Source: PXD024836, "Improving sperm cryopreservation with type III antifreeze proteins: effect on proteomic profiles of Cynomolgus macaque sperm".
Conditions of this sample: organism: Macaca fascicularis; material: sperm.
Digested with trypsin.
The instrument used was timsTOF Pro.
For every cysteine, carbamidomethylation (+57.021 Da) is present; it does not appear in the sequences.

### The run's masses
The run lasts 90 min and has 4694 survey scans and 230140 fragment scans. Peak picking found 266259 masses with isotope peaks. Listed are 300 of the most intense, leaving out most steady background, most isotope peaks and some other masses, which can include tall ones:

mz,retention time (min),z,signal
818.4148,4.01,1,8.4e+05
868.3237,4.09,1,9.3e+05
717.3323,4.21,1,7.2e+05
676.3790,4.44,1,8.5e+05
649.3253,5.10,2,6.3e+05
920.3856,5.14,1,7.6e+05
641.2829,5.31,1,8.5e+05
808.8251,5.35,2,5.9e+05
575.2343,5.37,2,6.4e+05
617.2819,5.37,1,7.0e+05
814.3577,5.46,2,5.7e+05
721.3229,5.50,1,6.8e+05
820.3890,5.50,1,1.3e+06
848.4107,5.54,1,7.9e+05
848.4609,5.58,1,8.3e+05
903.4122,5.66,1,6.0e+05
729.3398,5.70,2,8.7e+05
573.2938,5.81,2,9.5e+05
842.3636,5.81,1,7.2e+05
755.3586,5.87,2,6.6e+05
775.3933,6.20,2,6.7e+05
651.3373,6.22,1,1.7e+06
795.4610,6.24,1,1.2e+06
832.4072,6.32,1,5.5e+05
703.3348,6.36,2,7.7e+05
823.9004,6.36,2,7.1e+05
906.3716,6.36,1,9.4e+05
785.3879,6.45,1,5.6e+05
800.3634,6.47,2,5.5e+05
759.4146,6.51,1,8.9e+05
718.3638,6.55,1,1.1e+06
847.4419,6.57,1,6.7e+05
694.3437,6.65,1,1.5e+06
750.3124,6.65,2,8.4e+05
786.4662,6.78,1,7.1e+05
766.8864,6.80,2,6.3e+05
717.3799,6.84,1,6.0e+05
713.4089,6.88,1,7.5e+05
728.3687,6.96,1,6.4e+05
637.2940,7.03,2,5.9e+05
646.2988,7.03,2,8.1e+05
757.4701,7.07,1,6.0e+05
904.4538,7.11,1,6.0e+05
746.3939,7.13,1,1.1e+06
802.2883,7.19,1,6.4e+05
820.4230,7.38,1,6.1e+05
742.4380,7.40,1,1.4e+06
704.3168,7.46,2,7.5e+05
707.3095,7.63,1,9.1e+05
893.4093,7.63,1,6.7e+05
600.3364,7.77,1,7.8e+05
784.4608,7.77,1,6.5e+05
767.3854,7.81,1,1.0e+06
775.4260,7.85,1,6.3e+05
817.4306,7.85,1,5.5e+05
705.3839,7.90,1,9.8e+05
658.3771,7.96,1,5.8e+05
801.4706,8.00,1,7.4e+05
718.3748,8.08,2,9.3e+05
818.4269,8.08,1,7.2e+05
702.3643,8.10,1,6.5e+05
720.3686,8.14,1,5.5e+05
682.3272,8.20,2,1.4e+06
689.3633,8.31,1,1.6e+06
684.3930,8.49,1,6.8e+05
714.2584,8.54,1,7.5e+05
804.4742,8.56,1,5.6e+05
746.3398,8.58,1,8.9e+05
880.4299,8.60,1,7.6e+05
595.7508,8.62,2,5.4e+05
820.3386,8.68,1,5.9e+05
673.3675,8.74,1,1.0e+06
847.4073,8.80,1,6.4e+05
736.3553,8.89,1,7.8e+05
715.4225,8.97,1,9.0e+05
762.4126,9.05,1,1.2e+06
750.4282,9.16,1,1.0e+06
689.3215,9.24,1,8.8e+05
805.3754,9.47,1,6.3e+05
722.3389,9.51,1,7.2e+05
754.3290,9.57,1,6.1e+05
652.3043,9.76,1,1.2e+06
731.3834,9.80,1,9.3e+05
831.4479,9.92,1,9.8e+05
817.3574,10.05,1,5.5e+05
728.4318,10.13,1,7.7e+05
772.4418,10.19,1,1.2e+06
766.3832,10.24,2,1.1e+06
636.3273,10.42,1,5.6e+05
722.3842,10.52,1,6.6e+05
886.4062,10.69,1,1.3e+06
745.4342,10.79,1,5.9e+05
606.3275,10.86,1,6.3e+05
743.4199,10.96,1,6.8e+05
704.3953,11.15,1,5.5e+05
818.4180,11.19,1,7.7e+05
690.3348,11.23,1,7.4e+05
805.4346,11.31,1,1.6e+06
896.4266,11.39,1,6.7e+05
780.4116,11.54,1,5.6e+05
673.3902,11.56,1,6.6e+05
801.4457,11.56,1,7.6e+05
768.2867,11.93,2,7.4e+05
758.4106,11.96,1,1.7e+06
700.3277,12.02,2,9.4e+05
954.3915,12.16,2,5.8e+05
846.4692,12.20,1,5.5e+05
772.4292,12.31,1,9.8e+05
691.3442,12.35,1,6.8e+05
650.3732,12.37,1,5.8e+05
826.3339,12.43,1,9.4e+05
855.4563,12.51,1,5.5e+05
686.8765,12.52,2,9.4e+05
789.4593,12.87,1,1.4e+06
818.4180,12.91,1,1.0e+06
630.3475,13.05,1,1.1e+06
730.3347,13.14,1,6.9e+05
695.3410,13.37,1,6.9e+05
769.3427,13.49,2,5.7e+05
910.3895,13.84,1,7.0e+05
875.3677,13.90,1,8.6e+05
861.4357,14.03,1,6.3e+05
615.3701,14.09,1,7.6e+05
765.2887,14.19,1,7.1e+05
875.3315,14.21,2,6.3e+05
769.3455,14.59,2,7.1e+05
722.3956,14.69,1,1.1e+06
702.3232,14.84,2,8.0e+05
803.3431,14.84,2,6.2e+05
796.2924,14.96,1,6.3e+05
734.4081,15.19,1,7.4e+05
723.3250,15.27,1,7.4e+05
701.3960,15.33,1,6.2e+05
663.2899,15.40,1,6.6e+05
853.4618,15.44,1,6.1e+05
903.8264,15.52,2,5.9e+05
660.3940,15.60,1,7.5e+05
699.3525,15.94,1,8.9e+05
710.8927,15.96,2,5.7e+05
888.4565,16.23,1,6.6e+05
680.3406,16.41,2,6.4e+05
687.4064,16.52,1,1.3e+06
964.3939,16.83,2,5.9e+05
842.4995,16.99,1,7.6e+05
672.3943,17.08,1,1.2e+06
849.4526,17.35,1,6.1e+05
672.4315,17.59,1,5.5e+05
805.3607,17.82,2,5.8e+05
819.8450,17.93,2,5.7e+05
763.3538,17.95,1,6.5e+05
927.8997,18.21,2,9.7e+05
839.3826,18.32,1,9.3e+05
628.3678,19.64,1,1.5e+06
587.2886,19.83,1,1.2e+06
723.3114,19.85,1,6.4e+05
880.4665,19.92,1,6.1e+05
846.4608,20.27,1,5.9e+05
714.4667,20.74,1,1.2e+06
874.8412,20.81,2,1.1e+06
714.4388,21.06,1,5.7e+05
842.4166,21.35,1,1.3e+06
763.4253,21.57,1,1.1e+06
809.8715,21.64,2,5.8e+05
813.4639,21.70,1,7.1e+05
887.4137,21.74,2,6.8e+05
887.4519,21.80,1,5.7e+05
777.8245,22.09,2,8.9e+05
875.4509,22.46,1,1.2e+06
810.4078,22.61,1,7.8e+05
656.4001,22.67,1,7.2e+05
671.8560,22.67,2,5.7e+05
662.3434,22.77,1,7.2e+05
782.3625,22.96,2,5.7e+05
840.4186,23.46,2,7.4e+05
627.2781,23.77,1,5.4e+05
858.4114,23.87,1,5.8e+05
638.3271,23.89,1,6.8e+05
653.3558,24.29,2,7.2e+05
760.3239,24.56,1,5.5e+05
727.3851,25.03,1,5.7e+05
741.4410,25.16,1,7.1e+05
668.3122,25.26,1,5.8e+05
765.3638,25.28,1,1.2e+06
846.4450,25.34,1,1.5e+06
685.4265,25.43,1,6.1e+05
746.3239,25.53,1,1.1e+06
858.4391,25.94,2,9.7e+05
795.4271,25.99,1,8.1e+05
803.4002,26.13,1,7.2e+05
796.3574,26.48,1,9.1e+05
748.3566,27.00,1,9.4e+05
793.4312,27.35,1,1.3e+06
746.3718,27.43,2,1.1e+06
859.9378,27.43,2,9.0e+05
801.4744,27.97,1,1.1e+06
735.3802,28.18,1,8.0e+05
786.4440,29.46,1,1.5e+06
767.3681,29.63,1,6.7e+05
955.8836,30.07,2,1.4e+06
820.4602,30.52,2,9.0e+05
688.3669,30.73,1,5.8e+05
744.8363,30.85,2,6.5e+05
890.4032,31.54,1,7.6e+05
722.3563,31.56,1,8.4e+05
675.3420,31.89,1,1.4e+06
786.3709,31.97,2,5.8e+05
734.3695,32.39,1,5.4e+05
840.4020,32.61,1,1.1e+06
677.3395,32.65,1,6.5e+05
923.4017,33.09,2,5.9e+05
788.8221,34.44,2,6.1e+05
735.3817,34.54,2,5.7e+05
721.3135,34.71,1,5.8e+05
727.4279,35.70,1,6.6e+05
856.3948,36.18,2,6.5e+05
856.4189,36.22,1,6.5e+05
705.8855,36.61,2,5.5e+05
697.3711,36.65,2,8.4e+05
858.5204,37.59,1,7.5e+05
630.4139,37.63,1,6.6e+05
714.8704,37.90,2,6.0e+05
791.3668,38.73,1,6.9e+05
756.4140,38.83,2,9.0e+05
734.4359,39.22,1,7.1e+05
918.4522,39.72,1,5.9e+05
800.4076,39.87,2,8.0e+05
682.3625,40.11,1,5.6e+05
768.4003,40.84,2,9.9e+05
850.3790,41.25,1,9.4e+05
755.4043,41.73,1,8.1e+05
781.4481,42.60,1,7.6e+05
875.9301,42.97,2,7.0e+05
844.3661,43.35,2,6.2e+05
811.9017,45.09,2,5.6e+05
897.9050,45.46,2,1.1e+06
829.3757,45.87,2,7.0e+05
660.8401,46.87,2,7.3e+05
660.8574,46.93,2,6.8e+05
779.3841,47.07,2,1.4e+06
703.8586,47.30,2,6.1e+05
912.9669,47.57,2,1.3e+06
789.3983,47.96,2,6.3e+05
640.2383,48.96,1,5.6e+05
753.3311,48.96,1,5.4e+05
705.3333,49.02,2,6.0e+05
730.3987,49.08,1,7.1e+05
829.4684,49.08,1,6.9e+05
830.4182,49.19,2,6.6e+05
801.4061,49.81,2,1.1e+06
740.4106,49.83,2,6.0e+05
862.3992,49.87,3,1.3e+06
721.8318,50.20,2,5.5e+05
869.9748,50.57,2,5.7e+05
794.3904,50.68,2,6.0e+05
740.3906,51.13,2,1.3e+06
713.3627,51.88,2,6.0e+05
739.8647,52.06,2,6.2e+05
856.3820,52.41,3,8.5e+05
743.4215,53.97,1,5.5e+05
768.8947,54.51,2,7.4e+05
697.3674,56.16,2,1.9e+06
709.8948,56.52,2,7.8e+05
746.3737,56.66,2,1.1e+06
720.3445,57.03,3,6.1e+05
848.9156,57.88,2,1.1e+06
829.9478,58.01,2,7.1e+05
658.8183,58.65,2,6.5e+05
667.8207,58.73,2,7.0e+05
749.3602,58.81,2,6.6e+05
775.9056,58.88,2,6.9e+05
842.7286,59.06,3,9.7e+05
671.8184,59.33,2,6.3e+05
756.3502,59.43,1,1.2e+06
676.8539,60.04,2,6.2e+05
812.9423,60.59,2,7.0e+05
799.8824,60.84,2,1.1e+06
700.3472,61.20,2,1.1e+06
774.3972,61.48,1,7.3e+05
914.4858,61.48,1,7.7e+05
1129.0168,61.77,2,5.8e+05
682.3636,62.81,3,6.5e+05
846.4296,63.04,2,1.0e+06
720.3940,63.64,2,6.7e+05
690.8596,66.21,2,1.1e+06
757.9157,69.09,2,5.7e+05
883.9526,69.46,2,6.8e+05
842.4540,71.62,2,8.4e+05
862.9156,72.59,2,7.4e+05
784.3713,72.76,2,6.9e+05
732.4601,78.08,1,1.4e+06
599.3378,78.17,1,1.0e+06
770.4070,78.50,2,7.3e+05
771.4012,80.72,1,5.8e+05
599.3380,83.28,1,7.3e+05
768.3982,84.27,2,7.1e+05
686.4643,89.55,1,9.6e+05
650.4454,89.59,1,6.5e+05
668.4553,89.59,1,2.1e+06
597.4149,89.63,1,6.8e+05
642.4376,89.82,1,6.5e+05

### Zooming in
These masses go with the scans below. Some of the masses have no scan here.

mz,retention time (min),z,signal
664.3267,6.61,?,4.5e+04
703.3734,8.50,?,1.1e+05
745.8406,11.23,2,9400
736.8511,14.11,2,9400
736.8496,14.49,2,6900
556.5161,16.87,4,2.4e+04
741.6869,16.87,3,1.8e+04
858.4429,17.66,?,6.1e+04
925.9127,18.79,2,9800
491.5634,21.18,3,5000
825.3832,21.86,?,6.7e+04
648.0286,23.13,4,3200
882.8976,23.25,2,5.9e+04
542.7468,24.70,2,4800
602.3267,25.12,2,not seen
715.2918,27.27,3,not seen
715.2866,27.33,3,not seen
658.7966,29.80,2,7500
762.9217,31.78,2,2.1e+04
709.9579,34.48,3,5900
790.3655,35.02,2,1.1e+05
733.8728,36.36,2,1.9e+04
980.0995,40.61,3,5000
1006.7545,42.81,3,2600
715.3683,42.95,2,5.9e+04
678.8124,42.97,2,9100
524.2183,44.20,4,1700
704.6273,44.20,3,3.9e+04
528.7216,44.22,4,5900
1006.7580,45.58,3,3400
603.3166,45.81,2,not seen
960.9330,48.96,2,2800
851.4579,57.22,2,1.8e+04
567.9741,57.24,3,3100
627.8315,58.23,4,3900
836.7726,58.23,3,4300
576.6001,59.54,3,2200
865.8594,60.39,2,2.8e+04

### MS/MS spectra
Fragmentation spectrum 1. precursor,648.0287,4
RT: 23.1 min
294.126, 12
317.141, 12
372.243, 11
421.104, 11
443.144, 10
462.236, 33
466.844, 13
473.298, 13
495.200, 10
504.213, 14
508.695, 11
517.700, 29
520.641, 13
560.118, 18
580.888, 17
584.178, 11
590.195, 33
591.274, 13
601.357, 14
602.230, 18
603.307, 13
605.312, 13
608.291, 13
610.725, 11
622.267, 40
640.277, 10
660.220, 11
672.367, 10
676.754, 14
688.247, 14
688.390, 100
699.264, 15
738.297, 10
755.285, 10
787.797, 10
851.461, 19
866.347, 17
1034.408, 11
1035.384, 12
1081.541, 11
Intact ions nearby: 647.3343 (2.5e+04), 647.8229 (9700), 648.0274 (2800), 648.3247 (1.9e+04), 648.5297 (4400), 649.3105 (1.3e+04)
Identified fragments: 317.141 [int. SQT]; 443.144 [b3-H2O]; 473.298 [y4]; 508.695 [b8-H2O²⁺]; 517.700 [b8²⁺]; 590.195 [b4]; 601.357 [y5]; 605.312 [y10²⁺]; 688.390 [y6]; 851.461 [y7]; 1034.408 [b8]; 1081.541 [y9]
Shortlist:
1. HYCEPYT[Dehydrated]TWCQETYSQTKPK (0.20)
2. HYCEPYTT[Dehydrated]WCQETYSQTKPK (0.20)
The peaks do not settle the modification site.

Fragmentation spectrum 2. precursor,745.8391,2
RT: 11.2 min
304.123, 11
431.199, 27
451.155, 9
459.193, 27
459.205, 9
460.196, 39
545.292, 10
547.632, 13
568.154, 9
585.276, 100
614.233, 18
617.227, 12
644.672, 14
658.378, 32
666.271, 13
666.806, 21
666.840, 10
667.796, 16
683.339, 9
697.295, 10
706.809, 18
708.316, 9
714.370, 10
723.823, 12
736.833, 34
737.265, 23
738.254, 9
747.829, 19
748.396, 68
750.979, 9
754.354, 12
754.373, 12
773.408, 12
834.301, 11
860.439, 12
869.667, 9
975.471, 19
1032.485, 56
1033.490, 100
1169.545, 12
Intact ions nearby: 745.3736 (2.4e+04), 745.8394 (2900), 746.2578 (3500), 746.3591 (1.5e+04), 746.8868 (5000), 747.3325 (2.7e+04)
Identified fragments: 304.123 [b3-H2O]; 431.199 [a4]; 459.193 [b4]; 585.276 [y10²⁺]; 658.378 [y5]; 666.806 [y11²⁺]; 736.833 [precursor-H2O²⁺]; 773.408 [y6]; 860.439 [y7]; 975.471 [y8]; 1032.485 [y9]; 1169.545 [y10]
Shortlist:
1. GTYHGDSDLQLER (0.99)

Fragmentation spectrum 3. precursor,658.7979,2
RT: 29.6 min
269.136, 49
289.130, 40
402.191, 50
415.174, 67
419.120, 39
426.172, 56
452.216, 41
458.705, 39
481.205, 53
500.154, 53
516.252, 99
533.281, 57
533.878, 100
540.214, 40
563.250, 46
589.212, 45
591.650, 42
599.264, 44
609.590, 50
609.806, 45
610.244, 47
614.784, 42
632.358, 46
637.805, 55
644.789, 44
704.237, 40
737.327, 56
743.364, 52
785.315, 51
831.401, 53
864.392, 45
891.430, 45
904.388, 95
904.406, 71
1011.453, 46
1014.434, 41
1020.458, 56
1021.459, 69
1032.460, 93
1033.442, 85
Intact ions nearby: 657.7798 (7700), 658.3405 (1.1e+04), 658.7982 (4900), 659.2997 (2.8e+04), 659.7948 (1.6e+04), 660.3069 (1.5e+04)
Identified fragments: -
Shortlist: unassigned

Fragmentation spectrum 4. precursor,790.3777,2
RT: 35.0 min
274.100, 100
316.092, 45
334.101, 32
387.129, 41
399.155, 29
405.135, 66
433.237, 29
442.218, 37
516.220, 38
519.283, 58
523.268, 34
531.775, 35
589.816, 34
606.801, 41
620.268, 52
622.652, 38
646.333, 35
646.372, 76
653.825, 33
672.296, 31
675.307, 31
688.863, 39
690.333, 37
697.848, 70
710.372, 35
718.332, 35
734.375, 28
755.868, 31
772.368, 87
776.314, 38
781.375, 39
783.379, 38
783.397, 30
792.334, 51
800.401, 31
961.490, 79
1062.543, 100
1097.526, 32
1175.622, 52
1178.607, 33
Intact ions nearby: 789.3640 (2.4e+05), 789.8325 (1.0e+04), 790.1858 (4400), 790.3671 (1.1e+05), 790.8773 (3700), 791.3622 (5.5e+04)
Identified fragments: 274.100 [b3]; 387.129 [b4-H2O]; 405.135 [b4]; 523.268 [y8-NH3²⁺]; 531.775 [y8²⁺]; 646.372 [y5]; 653.825 [y10²⁺]; 781.375 [precursor-H2O²⁺]; 961.490 [y7]; 1062.543 [y8]; 1175.622 [y9]
Shortlist:
1. ADSMLTWEKEELK (0.90)

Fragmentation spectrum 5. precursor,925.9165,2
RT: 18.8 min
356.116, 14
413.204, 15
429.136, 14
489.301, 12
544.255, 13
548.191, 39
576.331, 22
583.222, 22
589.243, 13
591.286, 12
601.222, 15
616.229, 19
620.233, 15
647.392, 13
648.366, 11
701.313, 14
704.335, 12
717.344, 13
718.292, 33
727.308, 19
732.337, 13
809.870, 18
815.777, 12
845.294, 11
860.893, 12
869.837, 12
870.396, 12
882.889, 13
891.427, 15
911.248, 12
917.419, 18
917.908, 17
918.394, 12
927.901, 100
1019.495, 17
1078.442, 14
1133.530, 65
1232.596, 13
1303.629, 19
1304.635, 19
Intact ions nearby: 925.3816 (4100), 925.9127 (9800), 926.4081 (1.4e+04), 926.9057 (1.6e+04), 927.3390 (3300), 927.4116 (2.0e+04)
Identified fragments: 489.301 [y4]; 548.191 [b5]; 576.331 [y5]; 601.222 [b6-H2O]; 718.292 [b7]; 809.870 [y15²⁺]; 891.427 [y8]; 917.419 [precursor-NH3²⁺]; 1019.495 [y9]; 1133.530 [y10]; 1232.596 [y11]; 1303.629 [y12]; 1304.635 [y12+i]
Shortlist:
1. MTGEEAVNQDEASQTLK (0.99)

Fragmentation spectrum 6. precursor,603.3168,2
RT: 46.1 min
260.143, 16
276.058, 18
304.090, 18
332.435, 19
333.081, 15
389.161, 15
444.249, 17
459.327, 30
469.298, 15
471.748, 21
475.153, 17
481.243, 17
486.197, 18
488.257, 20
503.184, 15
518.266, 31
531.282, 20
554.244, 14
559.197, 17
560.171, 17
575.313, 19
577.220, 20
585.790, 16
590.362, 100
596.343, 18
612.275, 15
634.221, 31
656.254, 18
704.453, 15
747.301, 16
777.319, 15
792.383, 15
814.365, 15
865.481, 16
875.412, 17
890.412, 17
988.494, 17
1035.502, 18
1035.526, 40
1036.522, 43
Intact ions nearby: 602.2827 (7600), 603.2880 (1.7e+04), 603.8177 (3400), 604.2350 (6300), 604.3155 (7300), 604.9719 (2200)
Identified fragments: 333.081 [int. GDC]; 459.327 [y4]; 481.243 [y8-NH3²⁺]; 503.184 [b5]; 518.266 [y9²⁺]; 590.362 [y5]; 747.301 [b7]; 875.412 [b8]; 988.494 [b9]; 1035.526 [y9]; 1036.522 [y9+i]
Shortlist:
1. GLGDCIMKIAK (0.99)

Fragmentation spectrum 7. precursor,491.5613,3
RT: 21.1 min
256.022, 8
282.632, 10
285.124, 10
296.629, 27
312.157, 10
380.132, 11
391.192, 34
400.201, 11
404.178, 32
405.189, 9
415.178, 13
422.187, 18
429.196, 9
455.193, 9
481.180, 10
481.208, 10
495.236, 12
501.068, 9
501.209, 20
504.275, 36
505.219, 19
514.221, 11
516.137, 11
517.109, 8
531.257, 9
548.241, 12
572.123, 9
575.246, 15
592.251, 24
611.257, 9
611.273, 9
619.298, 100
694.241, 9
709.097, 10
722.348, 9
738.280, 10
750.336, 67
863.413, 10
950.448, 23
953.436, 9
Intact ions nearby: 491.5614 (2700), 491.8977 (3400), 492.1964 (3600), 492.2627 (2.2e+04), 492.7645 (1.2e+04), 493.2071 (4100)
Identified fragments: 296.629 [b5-H2O²⁺]; 391.192 [y3]; 404.178 [b3-H2O]; 422.187 [b3]; 504.275 [y4]; 505.219 [b4-H2O]; 592.251 [b5-H2O]; 619.298 [y5]; 750.336 [y6]; 863.413 [y7]; 950.448 [y8]
Shortlist:
1. HFHTSIMDLSER (0.90)

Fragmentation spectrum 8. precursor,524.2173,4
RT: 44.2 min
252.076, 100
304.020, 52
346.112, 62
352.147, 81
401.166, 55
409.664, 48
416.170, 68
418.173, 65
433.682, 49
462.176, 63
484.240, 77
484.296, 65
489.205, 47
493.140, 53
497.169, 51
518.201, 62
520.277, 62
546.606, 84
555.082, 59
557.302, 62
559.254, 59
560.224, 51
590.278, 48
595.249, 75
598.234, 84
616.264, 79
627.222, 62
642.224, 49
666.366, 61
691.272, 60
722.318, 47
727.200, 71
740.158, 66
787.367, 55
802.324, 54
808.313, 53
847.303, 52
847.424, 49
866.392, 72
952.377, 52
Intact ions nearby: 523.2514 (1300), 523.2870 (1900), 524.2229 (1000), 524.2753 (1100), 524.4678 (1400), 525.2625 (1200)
Identified fragments: -
Shortlist: not identified

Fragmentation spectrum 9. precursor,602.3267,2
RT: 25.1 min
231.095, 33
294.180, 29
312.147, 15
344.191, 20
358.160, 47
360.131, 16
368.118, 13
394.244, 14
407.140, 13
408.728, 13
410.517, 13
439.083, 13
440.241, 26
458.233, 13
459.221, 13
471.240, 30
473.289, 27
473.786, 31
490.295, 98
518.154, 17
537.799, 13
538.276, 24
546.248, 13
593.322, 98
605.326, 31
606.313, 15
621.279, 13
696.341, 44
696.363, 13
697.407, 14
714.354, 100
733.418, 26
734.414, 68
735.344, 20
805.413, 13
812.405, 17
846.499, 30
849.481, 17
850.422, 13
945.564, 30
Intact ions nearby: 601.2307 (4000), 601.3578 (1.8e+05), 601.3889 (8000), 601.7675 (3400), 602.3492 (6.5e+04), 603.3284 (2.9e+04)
Identified fragments: 231.095 [a2]; 294.180 [y2]; 344.191 [int. PVF]; 358.160 [b3]; 459.221 [int. DPVF]; 471.240 [b4]; 473.289 [y8²⁺]; 473.786 [y8²⁺+i]; 490.295 [y4]; 537.799 [y9²⁺]; 593.322 [precursor-H2O²⁺]; 605.326 [y5]; 696.363 [b6-H2O]; 714.354 [b6]; 733.418 [y6]; 846.499 [y7]; 945.564 [y8]
Shortlist:
1. EEVLKDPVFK (0.99)

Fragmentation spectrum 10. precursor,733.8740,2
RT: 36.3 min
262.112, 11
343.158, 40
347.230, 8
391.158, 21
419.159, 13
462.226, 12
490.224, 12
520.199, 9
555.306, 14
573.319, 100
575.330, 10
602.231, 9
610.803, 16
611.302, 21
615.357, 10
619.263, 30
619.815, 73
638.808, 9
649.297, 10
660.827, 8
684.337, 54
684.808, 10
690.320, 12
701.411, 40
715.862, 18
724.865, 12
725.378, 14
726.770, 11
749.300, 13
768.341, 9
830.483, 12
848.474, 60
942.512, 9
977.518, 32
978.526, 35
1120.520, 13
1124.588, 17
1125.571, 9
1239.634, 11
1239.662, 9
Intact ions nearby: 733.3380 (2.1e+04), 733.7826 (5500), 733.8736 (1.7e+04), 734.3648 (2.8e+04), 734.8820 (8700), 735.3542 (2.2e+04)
Identified fragments: 343.158 [b3]; 347.230 [y3]; 391.158 [int. ENF]; 462.226 [a4]; 490.224 [b4]; 520.199 [int. ENFE]; 555.306 [y5-H2O]; 573.319 [y5]; 611.302 [y10-NH3²⁺]; 619.263 [b5]; 619.815 [y10²⁺]; 660.827 [b11²⁺]; 684.337 [y11²⁺]; 701.411 [y6]; 724.865 [precursor-H2O²⁺]; 749.300 [b6-NH3]; 848.474 [y7]; 977.518 [y8]; 978.526 [y8+i]; 1120.520 [b9]; 1124.588 [y9]
Shortlist:
1. VENFEFKPELSK (0.99)

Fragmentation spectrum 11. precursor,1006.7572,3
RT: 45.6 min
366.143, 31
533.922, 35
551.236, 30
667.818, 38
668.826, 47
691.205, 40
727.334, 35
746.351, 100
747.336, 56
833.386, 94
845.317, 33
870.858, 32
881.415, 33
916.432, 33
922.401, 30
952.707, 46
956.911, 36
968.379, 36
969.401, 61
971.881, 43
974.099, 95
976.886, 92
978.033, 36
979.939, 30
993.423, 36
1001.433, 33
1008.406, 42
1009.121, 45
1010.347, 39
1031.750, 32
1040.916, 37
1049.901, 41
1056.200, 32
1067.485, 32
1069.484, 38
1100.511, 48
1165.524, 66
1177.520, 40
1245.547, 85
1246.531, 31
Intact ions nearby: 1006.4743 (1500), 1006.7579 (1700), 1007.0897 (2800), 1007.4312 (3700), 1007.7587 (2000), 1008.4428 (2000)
Identified fragments: 667.818 [y12²⁺]; 691.205 [b5]; 746.351 [y6]; 833.386 [y7]; 870.858 [b17-H3PO4²⁺]; 974.099 [precursor-H3PO4³⁺]; 1040.916 [b19-H2O²⁺]; 1049.901 [b19²⁺]; 1067.485 [y9]
Shortlist:
1. S[Phospho]SYLCESGPQAHATDPGIFSSPVCTNR (0.25)
2. SS[Phospho]YLCESGPQAHATDPGIFSSPVCTNR (0.10)
3. SSYLCES[Phospho]GPQAHATDPGIFSSPVCTNR (0.10)
4. SSYLCESGPQAHAT[Phospho]DPGIFSSPVCTNR (0.05)
The peaks do not settle the modification site.

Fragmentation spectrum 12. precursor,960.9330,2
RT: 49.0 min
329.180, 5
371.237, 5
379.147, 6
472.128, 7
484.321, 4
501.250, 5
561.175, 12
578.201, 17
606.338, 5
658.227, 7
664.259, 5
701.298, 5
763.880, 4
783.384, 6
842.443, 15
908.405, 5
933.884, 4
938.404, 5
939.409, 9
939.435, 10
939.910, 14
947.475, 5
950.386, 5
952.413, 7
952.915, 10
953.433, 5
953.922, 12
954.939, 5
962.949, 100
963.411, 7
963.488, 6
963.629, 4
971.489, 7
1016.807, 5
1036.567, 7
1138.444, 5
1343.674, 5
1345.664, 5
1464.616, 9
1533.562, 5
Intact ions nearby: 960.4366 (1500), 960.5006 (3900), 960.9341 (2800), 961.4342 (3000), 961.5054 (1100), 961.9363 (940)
Identified fragments: 371.237 [y3]; 484.321 [y4]; 561.175 [b4-NH3]; 578.201 [b4]; 658.227 [b5-NH3]; 842.443 [y7]; 950.386 [b7]; 952.413 [precursor-NH3²⁺]; 952.915 [precursor-NH3²⁺+i]; 971.489 [y8]; 1343.674 [y11]
Shortlist:
1. K[Carbamyl]CMDPFQEPCTLPVR (0.40)

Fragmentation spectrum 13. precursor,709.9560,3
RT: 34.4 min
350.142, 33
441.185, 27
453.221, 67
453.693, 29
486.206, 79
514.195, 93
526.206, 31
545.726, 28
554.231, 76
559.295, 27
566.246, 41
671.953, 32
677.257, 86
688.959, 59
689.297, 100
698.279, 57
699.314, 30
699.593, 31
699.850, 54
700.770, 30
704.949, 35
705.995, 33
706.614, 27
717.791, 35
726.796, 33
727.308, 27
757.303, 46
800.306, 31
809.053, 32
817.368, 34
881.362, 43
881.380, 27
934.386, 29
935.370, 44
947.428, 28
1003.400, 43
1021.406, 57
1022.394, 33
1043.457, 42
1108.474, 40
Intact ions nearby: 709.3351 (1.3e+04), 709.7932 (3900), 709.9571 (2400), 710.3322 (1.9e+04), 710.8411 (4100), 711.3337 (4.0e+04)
Identified fragments: 441.185 [y7²⁺]; 453.221 [y3]; 486.206 [a4]; 514.195 [b4]; 545.726 [y9-NH3²⁺]; 554.231 [y9²⁺]; 677.257 [b5]; 717.791 [y12-NH3²⁺]; 817.368 [y7-CH4SO]; 881.362 [y7]; 1003.400 [b8-H2O]; 1021.406 [b8]; 1043.457 [y9-CH4SO]
Shortlist:
1. DNFHYWASPEGSM[Oxidation]HFMR (0.85)

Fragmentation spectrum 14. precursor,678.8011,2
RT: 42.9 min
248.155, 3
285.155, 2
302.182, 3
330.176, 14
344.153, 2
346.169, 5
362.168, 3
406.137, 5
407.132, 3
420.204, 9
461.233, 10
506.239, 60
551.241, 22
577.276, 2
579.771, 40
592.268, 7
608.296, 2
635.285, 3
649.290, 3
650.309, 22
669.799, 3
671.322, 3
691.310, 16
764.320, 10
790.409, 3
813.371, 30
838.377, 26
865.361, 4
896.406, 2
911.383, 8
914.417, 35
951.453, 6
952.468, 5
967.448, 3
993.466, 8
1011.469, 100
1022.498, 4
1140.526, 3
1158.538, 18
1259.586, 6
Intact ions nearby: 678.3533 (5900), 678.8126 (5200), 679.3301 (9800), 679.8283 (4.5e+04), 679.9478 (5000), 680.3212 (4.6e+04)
Identified fragments: 346.169 [y6²⁺]; 406.137 [b4]; 577.276 [y5]; 635.285 [y11²⁺]; 669.799 [precursor-H2O²⁺]; 691.310 [y6]; 838.377 [y7]; 911.383 [b8]; 951.453 [y8]; 1022.498 [y9]
Shortlist:
1. SSCALFNMVDGR (0.85)

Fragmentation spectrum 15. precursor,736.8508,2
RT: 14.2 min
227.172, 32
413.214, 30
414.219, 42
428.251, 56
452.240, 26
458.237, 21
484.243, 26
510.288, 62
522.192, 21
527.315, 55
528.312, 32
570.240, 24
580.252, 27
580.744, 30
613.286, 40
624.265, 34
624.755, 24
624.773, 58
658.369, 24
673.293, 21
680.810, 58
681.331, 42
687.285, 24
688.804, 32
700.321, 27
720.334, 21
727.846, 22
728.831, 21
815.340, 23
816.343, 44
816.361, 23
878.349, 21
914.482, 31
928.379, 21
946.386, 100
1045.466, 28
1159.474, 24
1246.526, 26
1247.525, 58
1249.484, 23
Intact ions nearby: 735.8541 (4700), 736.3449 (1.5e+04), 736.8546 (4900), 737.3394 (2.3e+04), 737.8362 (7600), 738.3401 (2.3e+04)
Identified fragments: 227.172 [b2]; 413.214 [y3]; 428.251 [b4]; 484.243 [y4]; 510.288 [b5-NH3]; 527.315 [b5]; 580.252 [y10²⁺]; 613.286 [y5]; 658.369 [b6]; 700.321 [y6]; 727.846 [precursor-H2O²⁺]; 815.340 [y7]; 928.379 [y8-H2O]; 946.386 [y8]; 1045.466 [y9]; 1159.474 [y10]; 1246.526 [y11]
Shortlist:
1. ILSNVMDSEAHEK (0.99)

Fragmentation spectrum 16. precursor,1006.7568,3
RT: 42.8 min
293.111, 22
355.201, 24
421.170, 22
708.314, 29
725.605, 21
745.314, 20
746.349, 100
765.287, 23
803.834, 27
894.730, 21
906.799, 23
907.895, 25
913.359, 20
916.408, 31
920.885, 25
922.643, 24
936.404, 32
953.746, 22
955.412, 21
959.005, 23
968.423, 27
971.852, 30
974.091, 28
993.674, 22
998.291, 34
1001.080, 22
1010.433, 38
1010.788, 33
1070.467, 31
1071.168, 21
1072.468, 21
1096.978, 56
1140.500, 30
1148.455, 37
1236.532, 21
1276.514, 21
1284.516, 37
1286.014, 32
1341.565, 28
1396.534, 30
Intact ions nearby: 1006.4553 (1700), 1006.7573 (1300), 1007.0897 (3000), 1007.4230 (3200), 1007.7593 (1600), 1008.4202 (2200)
Identified fragments: 745.314 [b14²⁺]; 746.349 [y6]; 913.359 [y7]; 936.404 [b18²⁺]; 955.412 [y17²⁺]; 974.091 [precursor-H3PO4³⁺]; 1001.080 [precursor-NH3³⁺]; 1010.433 [y18-H2O²⁺]; 1284.516 [y23²⁺]
Shortlist:
1. SSYLCESGPQAHATDPGIFSS[Phospho]PVCTNR (0.55)

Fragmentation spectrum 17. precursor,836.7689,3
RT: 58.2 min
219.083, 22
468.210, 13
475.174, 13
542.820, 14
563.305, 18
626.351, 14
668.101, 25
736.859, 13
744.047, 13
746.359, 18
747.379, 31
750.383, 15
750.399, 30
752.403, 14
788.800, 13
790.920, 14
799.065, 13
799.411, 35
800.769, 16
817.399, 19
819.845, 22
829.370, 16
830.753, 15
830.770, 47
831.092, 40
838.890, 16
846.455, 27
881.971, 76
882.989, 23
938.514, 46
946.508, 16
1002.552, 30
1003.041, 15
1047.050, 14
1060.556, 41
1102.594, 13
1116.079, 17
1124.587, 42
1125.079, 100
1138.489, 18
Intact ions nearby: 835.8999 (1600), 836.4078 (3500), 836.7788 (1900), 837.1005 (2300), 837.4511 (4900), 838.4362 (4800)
Identified fragments: 542.820 [y9²⁺]; 746.359 [b6]; 790.920 [b13²⁺]; 799.411 [b7-H2O]; 817.399 [b7]; 830.770 [precursor-H2O³⁺]; 831.092 [precursor-NH3³⁺]; 846.455 [y14²⁺]; 881.971 [y15²⁺]; 938.514 [y16²⁺]; 1002.552 [y17²⁺]; 1116.079 [y19-NH3²⁺]; 1124.587 [y19²⁺]; 1125.079 [y19²⁺+i]
Shortlist:
1. LFEDQLALEHLDRPQLVALCK (0.90)

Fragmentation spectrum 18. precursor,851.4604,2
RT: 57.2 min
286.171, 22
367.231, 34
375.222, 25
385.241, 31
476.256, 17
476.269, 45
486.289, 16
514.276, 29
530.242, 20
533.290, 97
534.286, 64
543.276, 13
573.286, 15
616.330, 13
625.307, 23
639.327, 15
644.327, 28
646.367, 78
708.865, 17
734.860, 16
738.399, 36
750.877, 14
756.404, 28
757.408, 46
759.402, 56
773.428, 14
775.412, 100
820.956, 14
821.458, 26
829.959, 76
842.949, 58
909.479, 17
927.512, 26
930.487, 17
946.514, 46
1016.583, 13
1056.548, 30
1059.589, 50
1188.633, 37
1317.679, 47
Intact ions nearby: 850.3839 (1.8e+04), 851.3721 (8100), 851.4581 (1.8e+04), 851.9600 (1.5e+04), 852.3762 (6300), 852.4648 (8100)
Identified fragments: 286.171 [b3]; 367.231 [b4-H2O]; 375.222 [y3]; 385.241 [b4]; 476.269 [y4]; 486.289 [a5]; 514.276 [b5]; 533.290 [y5]; 543.276 [int. EELK[Carbamyl]]; 625.307 [b6-H2O]; 646.367 [y6]; 708.865 [y12²⁺]; 738.399 [b7-H2O]; 750.877 [y13-NH3²⁺]; 756.404 [b7]; 757.408 [y7-H2O]; 759.402 [y13²⁺]; 775.412 [y7]; 842.949 [precursor-NH3²⁺]; 909.479 [b8-H2O]; 927.512 [b8]; 946.514 [y8]; 1056.548 [b9]; 1059.589 [y9]; 1188.633 [y10]; 1317.679 [y11]
Shortlist:
1. LATVEELK[Carbamyl]EIGTEVK (0.90)

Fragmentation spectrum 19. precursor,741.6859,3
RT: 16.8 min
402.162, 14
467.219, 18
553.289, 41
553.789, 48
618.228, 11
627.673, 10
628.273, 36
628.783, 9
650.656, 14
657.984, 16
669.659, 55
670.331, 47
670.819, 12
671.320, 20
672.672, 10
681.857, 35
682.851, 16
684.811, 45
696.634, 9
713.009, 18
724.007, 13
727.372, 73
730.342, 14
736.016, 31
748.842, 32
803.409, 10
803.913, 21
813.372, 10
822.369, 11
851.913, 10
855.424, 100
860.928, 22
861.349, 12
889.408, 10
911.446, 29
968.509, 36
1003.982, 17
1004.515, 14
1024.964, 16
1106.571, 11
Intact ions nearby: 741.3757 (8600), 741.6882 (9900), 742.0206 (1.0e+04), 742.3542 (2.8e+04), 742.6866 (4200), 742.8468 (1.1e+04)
Identified fragments: 402.162 [b4]; 467.219 [y3]; 553.289 [y8²⁺]; 553.789 [y8²⁺+i]; 618.228 [b6]; 628.273 [b11²⁺]; 650.656 [y15³⁺]; 669.659 [y16³⁺]; 681.857 [y10²⁺]; 684.811 [b12²⁺]; 727.372 [y5]; 736.016 [precursor-NH3³⁺]; 748.842 [b13²⁺]; 803.409 [y12²⁺]; 813.372 [b14-H2O²⁺]; 822.369 [b14²⁺]; 851.913 [y13-H2O²⁺]; 855.424 [y6]; 860.928 [y13²⁺]; 861.349 [b8]; 911.446 [y14²⁺]; 968.509 [y7]; 1003.982 [y16²⁺]; 1024.964 [b17²⁺]
Shortlist:
1. SEGQTDKDKEHIQFLYER (0.99)

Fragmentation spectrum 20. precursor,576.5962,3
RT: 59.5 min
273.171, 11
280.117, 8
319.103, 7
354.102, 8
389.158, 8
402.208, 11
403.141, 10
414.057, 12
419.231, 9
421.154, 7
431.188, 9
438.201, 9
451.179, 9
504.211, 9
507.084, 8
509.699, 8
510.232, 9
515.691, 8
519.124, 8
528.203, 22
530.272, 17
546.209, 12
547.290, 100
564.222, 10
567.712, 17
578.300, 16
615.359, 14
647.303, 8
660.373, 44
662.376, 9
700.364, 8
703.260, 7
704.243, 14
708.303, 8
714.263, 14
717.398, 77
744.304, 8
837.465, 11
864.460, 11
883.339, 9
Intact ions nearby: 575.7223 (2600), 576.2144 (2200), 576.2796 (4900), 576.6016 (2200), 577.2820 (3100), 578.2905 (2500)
Identified fragments: 402.208 [y3-NH3]; 403.141 [int. TDAD]; 419.231 [y3]; 431.188 [b4-H2O]; 546.209 [b5-H2O]; 547.290 [y4]; 564.222 [b5]; 660.373 [y5]; 700.364 [y6-NH3]; 717.398 [y6]; 864.460 [y7]
Shortlist:
1. EAFTDADNFGIQFPR (0.90)

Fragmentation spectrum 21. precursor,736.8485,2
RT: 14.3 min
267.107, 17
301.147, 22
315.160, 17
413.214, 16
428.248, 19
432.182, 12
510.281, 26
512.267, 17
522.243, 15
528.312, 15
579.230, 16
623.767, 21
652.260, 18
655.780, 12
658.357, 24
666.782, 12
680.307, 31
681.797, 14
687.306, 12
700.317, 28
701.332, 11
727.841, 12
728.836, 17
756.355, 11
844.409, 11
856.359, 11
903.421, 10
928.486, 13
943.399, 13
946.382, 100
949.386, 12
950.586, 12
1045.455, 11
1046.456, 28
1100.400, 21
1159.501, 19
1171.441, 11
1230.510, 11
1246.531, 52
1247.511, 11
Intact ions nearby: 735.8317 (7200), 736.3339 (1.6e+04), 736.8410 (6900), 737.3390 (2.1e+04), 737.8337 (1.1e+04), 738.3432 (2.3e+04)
Same precursor as scan 15 and at about the same time. The peaks in common include that scan's b4, b6, y3, y6, y8, y9 and y11.
Identified fragments: 267.107 [int. HE]; 301.147 [int. SNV]; 413.214 [y3]; 428.248 [b4]; 510.281 [b5-NH3]; 623.767 [y11²⁺]; 658.357 [b6]; 680.307 [y12²⁺]; 700.317 [y6]; 727.841 [precursor-H2O²⁺]; 756.355 [b7-NH3]; 946.382 [y8]; 1045.455 [y9]; 1159.501 [y10]; 1246.531 [y11]
Shortlist:
1. ILSNVMDSEAHEK (0.99)

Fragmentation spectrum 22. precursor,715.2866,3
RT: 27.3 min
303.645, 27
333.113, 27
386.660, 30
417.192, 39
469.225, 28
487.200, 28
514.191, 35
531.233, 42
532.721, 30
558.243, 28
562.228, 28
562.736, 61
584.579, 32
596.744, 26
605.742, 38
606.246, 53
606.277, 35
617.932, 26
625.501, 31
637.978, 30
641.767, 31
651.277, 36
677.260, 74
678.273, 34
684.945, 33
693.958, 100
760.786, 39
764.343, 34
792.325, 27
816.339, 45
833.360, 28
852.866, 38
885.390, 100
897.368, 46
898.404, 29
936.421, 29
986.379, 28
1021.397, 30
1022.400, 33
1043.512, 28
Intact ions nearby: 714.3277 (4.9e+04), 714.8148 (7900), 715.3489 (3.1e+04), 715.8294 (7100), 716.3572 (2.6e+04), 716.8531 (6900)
Compared with scan 13, this peptide measures about 15.99 Da heavier. Recurring here: scan 13's b4, b5 and b8. Shifted by that mass, divided by the ion's charge: scan 13's y7 to 897.368, y9²⁺ to 562.228.
Identified fragments: 303.645 [y4²⁺]; 469.225 [y3]; 514.191 [b4]; 558.243 [int. HYWA]; 562.228 [y9²⁺]; 596.744 [y10-H2O²⁺]; 605.742 [y10²⁺]; 606.246 [y10²⁺+i]; 606.277 [y4]; 677.260 [b5]; 693.958 [precursor-CH4SO³⁺]; 760.786 [b13-H2O²⁺]; 833.360 [y7-CH4SO]; 897.368 [y7]; 1021.397 [b8]; 1022.400 [b8+i]
Shortlist:
1. DNFHYWASPEGSM[Oxidation]HFM[Oxidation]R (0.90)

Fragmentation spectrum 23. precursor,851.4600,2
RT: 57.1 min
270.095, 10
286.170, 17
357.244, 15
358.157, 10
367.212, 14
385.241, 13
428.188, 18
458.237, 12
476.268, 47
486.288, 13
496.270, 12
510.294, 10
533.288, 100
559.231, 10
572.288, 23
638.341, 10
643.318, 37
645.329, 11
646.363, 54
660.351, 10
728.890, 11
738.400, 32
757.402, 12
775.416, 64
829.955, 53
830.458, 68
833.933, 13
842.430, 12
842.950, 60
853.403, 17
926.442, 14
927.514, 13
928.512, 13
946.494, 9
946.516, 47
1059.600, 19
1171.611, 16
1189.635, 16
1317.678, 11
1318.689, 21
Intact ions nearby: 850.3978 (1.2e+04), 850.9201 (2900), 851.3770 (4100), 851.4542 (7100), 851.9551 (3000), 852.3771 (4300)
Same precursor as scan 18 and at about the same time. Recurring here: that scan's b8, y4, y5, y6, y7, y8, y9 and y11.
Identified fragments: 286.170 [b3]; 357.244 [a4]; 358.157 [int. VEE]; 385.241 [b4]; 476.268 [y4]; 496.270 [b5-H2O]; 533.288 [y5]; 643.318 [b6]; 646.363 [y6]; 738.400 [b7-H2O]; 757.402 [y7-H2O]; 775.416 [y7]; 842.950 [precursor-NH3²⁺]; 927.514 [b8]; 928.512 [y8-H2O]; 946.516 [y8]; 1059.600 [y9]; 1171.611 [y10-NH3]; 1317.678 [y11]
Shortlist:
1. LATVEELK[Carbamyl]EIGTEVK (0.90)

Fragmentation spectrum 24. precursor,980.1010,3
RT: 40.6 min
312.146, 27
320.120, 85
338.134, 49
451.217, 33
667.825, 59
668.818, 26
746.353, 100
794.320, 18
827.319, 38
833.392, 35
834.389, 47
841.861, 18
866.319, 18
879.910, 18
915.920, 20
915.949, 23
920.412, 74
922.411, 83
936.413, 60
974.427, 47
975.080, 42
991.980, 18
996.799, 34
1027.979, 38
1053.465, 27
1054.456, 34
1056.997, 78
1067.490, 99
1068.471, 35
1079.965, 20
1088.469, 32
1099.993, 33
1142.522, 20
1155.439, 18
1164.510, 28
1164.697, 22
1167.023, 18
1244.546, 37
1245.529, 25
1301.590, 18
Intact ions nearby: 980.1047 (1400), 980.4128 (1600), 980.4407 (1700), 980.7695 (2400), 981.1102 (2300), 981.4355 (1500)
Identified fragments: 320.120 [b3-H2O]; 338.134 [b3]; 451.217 [b4]; 667.825 [y12²⁺]; 746.353 [y6]; 794.320 [b15-NH3²⁺]; 827.319 [b7]; 833.392 [y7]; 866.319 [b8-H2O]; 879.910 [y16²⁺]; 920.412 [y8]; 936.413 [b18²⁺]; 974.427 [precursor-NH3³⁺]; 1027.979 [y19²⁺]; 1053.465 [b20²⁺]; 1067.490 [y9]; 1088.469 [b21-NH3²⁺]; 1099.993 [y21²⁺]; 1164.510 [y22²⁺]; 1244.546 [y23²⁺]
Shortlist:
1. SSYLCESGPQAHATDPGIFSSPVCTNR (0.90)

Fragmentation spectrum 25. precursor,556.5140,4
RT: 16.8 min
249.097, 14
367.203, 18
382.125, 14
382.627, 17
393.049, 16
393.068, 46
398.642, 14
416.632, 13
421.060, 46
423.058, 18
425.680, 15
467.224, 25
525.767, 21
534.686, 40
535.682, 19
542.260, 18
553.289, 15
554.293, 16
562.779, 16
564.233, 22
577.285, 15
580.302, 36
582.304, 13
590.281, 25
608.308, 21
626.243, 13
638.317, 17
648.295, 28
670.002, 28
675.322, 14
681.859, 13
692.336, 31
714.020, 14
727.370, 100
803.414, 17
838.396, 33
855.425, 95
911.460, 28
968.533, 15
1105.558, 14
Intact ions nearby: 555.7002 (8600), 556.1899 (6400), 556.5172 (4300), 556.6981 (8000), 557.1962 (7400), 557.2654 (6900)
The same neutral mass as scan 19, in a different charge state and at about the same time. Recurring here: that scan's y3, y5, y6, y8²⁺, y10²⁺, y12²⁺ and y14²⁺.
Identified fragments: 467.224 [y3]; 553.289 [y8²⁺]; 580.302 [y4]; 681.859 [y10²⁺]; 727.370 [y5]; 803.414 [y12²⁺]; 838.396 [y6-NH3]; 855.425 [y6]; 911.460 [y14²⁺]; 968.533 [y7]; 1105.558 [y8]
Shortlist:
1. SEGQTDKDKEHIQFLYER (0.99)

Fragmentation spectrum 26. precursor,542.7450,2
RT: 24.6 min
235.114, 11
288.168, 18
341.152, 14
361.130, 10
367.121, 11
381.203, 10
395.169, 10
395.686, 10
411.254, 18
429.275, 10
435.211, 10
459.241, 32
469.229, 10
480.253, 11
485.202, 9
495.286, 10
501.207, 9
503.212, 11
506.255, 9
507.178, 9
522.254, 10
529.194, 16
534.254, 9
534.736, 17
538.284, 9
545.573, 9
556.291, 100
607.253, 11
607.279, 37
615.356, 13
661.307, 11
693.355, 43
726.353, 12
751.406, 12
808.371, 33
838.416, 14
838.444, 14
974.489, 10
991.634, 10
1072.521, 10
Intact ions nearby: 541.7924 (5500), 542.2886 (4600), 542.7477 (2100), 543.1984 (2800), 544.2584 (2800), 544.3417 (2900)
Identified fragments: 395.686 [y6-H2O²⁺]; 459.241 [y3]; 529.194 [b4]; 538.284 [y4-H2O]; 556.291 [y4]; 693.355 [y5]; 808.371 [y6]
Shortlist:
1. FEDHPHFR (0.98)

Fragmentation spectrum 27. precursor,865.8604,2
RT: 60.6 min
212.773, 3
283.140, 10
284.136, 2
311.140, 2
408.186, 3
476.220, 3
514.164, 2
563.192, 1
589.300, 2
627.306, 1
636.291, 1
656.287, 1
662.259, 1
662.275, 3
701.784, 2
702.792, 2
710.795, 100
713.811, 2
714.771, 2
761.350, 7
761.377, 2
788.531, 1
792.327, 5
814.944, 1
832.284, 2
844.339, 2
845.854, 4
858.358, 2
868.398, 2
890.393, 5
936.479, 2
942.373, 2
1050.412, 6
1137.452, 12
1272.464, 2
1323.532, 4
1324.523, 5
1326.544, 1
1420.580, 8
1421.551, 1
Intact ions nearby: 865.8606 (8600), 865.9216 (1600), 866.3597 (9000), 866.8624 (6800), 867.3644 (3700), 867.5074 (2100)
Identified fragments: 283.140 [a2]; 284.136 [int. PW]; 311.140 [b2]; 408.186 [b3]; 476.220 [y3]; 589.300 [y4]; 662.275 [y10²⁺]; 701.784 [y11-H2O²⁺]; 710.795 [y11²⁺]; 761.350 [y6]; 792.327 [y12²⁺]; 890.393 [y7]; 1050.412 [y8]; 1137.452 [y9]; 1323.532 [y10]; 1420.580 [y11]
Shortlist:
1. FYPWSCEGDIWDR (0.99)

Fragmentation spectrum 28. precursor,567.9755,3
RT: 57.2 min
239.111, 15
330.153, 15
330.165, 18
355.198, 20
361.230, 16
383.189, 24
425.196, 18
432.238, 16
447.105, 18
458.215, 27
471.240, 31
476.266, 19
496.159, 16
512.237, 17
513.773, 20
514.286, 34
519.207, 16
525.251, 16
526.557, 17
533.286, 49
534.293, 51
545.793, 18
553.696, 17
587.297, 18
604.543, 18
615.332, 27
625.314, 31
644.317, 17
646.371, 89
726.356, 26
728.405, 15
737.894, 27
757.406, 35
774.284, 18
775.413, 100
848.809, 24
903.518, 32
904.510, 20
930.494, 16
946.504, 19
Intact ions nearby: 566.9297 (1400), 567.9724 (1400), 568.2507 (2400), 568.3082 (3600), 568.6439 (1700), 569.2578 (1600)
Identified fragments: 330.165 [int. TVE]; 471.240 [int. VEEL]; 476.266 [y4]; 514.286 [b5]; 533.286 [y5]; 625.314 [b6-H2O]; 646.371 [y6]; 757.406 [y7-H2O]; 775.413 [y7]; 946.504 [y8]
Shortlist:
1. LATVEELK[Carbamyl]EIGTEVK (0.40)

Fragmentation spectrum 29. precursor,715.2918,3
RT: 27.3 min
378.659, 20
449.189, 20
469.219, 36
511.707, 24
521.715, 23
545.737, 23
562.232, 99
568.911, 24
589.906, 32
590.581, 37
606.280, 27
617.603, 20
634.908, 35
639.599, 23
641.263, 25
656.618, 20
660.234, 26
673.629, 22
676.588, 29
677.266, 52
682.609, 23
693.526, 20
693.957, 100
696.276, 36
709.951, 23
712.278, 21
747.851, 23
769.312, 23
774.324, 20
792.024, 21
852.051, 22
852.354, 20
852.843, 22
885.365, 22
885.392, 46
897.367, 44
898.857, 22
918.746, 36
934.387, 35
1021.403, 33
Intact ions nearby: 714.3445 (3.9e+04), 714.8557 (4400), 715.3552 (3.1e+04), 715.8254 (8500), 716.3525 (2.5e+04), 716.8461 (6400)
The same precursor as scan 22 and at about the same time. Shared peaks include scan 22's b5, b8, y3, y4, y7 and y9²⁺.
Identified fragments: 449.189 [y7²⁺]; 469.219 [y3]; 562.232 [y9²⁺]; 606.280 [y4]; 641.263 [y11²⁺]; 660.234 [b5-NH3]; 677.266 [b5]; 693.957 [precursor-CH4SO³⁺]; 696.276 [b12²⁺]; 897.367 [y7]; 934.387 [b7]; 1021.403 [b8]
Shortlist:
1. DNFHYWASPEGSM[Oxidation]HFM[Oxidation]R (0.99)

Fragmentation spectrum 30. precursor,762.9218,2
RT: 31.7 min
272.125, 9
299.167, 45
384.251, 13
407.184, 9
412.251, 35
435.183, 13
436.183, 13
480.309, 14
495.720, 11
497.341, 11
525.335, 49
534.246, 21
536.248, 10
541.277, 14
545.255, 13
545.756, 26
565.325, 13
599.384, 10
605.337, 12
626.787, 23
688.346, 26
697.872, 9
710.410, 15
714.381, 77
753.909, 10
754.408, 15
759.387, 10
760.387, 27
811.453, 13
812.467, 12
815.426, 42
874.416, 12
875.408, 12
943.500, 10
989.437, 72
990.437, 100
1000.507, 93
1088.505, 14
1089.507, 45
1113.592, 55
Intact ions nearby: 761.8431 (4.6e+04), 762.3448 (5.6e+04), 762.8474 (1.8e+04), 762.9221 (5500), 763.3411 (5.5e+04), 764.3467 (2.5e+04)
Identified fragments: 299.167 [b3]; 412.251 [b4]; 497.341 [a5]; 525.335 [b5]; 565.325 [b6-NH3]; 697.872 [y13-NH3²⁺]; 710.410 [b7]; 714.381 [y6]; 753.909 [precursor-H2O²⁺]; 754.408 [precursor-NH3²⁺]; 811.453 [b8]; 815.426 [y7]; 1000.507 [y9]; 1113.592 [y10]
Shortlist:
1. LGQILGQTPQNLSR (0.90)

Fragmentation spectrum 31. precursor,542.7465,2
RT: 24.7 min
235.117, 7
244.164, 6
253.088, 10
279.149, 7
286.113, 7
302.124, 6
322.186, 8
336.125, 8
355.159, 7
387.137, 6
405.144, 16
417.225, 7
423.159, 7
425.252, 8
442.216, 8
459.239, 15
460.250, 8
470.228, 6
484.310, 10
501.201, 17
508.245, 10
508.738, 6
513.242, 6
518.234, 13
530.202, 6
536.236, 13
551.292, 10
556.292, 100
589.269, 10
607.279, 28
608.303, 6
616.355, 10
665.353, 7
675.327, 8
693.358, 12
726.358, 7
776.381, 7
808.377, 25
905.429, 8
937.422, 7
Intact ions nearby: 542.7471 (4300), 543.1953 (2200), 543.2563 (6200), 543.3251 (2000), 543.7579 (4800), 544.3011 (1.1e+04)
Same precursor as scan 26 and at about the same time. Shared peaks include that scan's y3, y4, y5 and y6.
Identified fragments: 322.186 [y2]; 442.216 [y3-NH3]; 459.239 [y3]; 556.292 [y4]; 693.358 [y5]; 808.377 [y6]; 937.422 [y7]
Shortlist:
1. FEDHPHFR (0.99)

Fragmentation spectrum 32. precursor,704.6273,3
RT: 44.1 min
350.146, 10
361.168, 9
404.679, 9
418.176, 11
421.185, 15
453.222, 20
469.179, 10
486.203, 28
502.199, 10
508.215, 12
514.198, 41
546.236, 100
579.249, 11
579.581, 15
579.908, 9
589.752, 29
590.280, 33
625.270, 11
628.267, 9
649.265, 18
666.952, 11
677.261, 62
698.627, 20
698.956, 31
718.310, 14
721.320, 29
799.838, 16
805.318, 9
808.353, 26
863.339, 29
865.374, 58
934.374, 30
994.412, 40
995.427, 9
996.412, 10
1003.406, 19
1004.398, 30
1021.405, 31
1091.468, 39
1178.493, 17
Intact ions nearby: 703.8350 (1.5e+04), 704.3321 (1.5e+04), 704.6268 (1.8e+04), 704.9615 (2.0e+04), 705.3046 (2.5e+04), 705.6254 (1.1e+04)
Compared with scan 13, the neutral mass is about 15.99 Da lighter. Recurring here: scan 13's b4, b5, b8 and y3. Moved by the same mass, divided by the ion's charge: that scan's y7 to 865.374, y9²⁺ to 546.236.
Identified fragments: 350.146 [int. YW]; 361.168 [y5²⁺]; 404.679 [y6²⁺]; 421.185 [int. YWA]; 453.222 [y3]; 486.203 [a4]; 502.199 [b8-H2O²⁺]; 508.215 [int. YWAS]; 514.198 [b4]; 546.236 [y9²⁺]; 579.249 [y14³⁺]; 579.581 [y14³⁺+i]; 589.752 [y10²⁺]; 590.280 [y4]; 625.270 [y11²⁺]; 628.267 [y15³⁺]; 649.265 [a5]; 677.261 [b5]; 698.627 [precursor-H2O³⁺]; 698.956 [precursor-NH3³⁺]; 718.310 [y12²⁺]; 721.320 [y5]; 799.838 [y13²⁺]; 808.353 [y6]; 863.339 [b6]; 865.374 [y7]; 934.374 [b7]; 994.412 [y8]; 1021.405 [b8]; 1091.468 [y9]; 1178.493 [y10]
Shortlist:
1. DNFHYWASPEGSMHFMR (0.99)

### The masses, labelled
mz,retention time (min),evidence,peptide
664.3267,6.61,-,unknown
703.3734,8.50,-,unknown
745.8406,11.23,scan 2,GTYHGDSDLQLER
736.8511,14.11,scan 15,ILSNVMDSEAHEK
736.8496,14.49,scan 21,ILSNVMDSEAHEK
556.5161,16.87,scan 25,SEGQTDKDKEHIQFLYER
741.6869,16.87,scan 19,SEGQTDKDKEHIQFLYER
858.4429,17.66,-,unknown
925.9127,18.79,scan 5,MTGEEAVNQDEASQTLK
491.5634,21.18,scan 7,HFHTSIMDLSER
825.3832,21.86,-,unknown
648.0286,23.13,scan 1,HYCEPYT[Dehydrated]TWCQETYSQTKPK (only a guess)
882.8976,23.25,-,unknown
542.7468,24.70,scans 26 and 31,FEDHPHFR
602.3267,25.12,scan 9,EEVLKDPVFK
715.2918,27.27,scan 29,DNFHYWASPEGSM[Oxidation]HFM[Oxidation]R
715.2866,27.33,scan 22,DNFHYWASPEGSM[Oxidation]HFM[Oxidation]R
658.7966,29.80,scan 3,unknown
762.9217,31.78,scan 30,LGQILGQTPQNLSR
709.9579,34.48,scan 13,DNFHYWASPEGSM[Oxidation]HFMR
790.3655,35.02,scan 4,ADSMLTWEKEELK
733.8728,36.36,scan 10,VENFEFKPELSK
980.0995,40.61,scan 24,SSYLCESGPQAHATDPGIFSSPVCTNR
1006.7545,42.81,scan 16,SSYLCESGPQAHATDPGIFSS[Phospho]PVCTNR (uncertain)
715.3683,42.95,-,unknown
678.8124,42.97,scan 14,SSCALFNMVDGR
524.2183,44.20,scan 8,unknown
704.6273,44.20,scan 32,DNFHYWASPEGSMHFMR
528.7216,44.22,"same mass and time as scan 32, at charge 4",DNFHYWASPEGSMHFMR
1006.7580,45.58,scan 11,S[Phospho]SYLCESGPQAHATDPGIFSSPVCTNR (only a guess)
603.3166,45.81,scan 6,GLGDCIMKIAK
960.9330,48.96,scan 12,K[Carbamyl]CMDPFQEPCTLPVR (only a guess)
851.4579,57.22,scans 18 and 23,LATVEELK[Carbamyl]EIGTEVK
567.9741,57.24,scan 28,LATVEELK[Carbamyl]EIGTEVK (only a guess)
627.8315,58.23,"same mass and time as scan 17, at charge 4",LFEDQLALEHLDRPQLVALCK
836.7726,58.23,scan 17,LFEDQLALEHLDRPQLVALCK
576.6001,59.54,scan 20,EAFTDADNFGIQFPR
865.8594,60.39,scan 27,FYPWSCEGDIWDR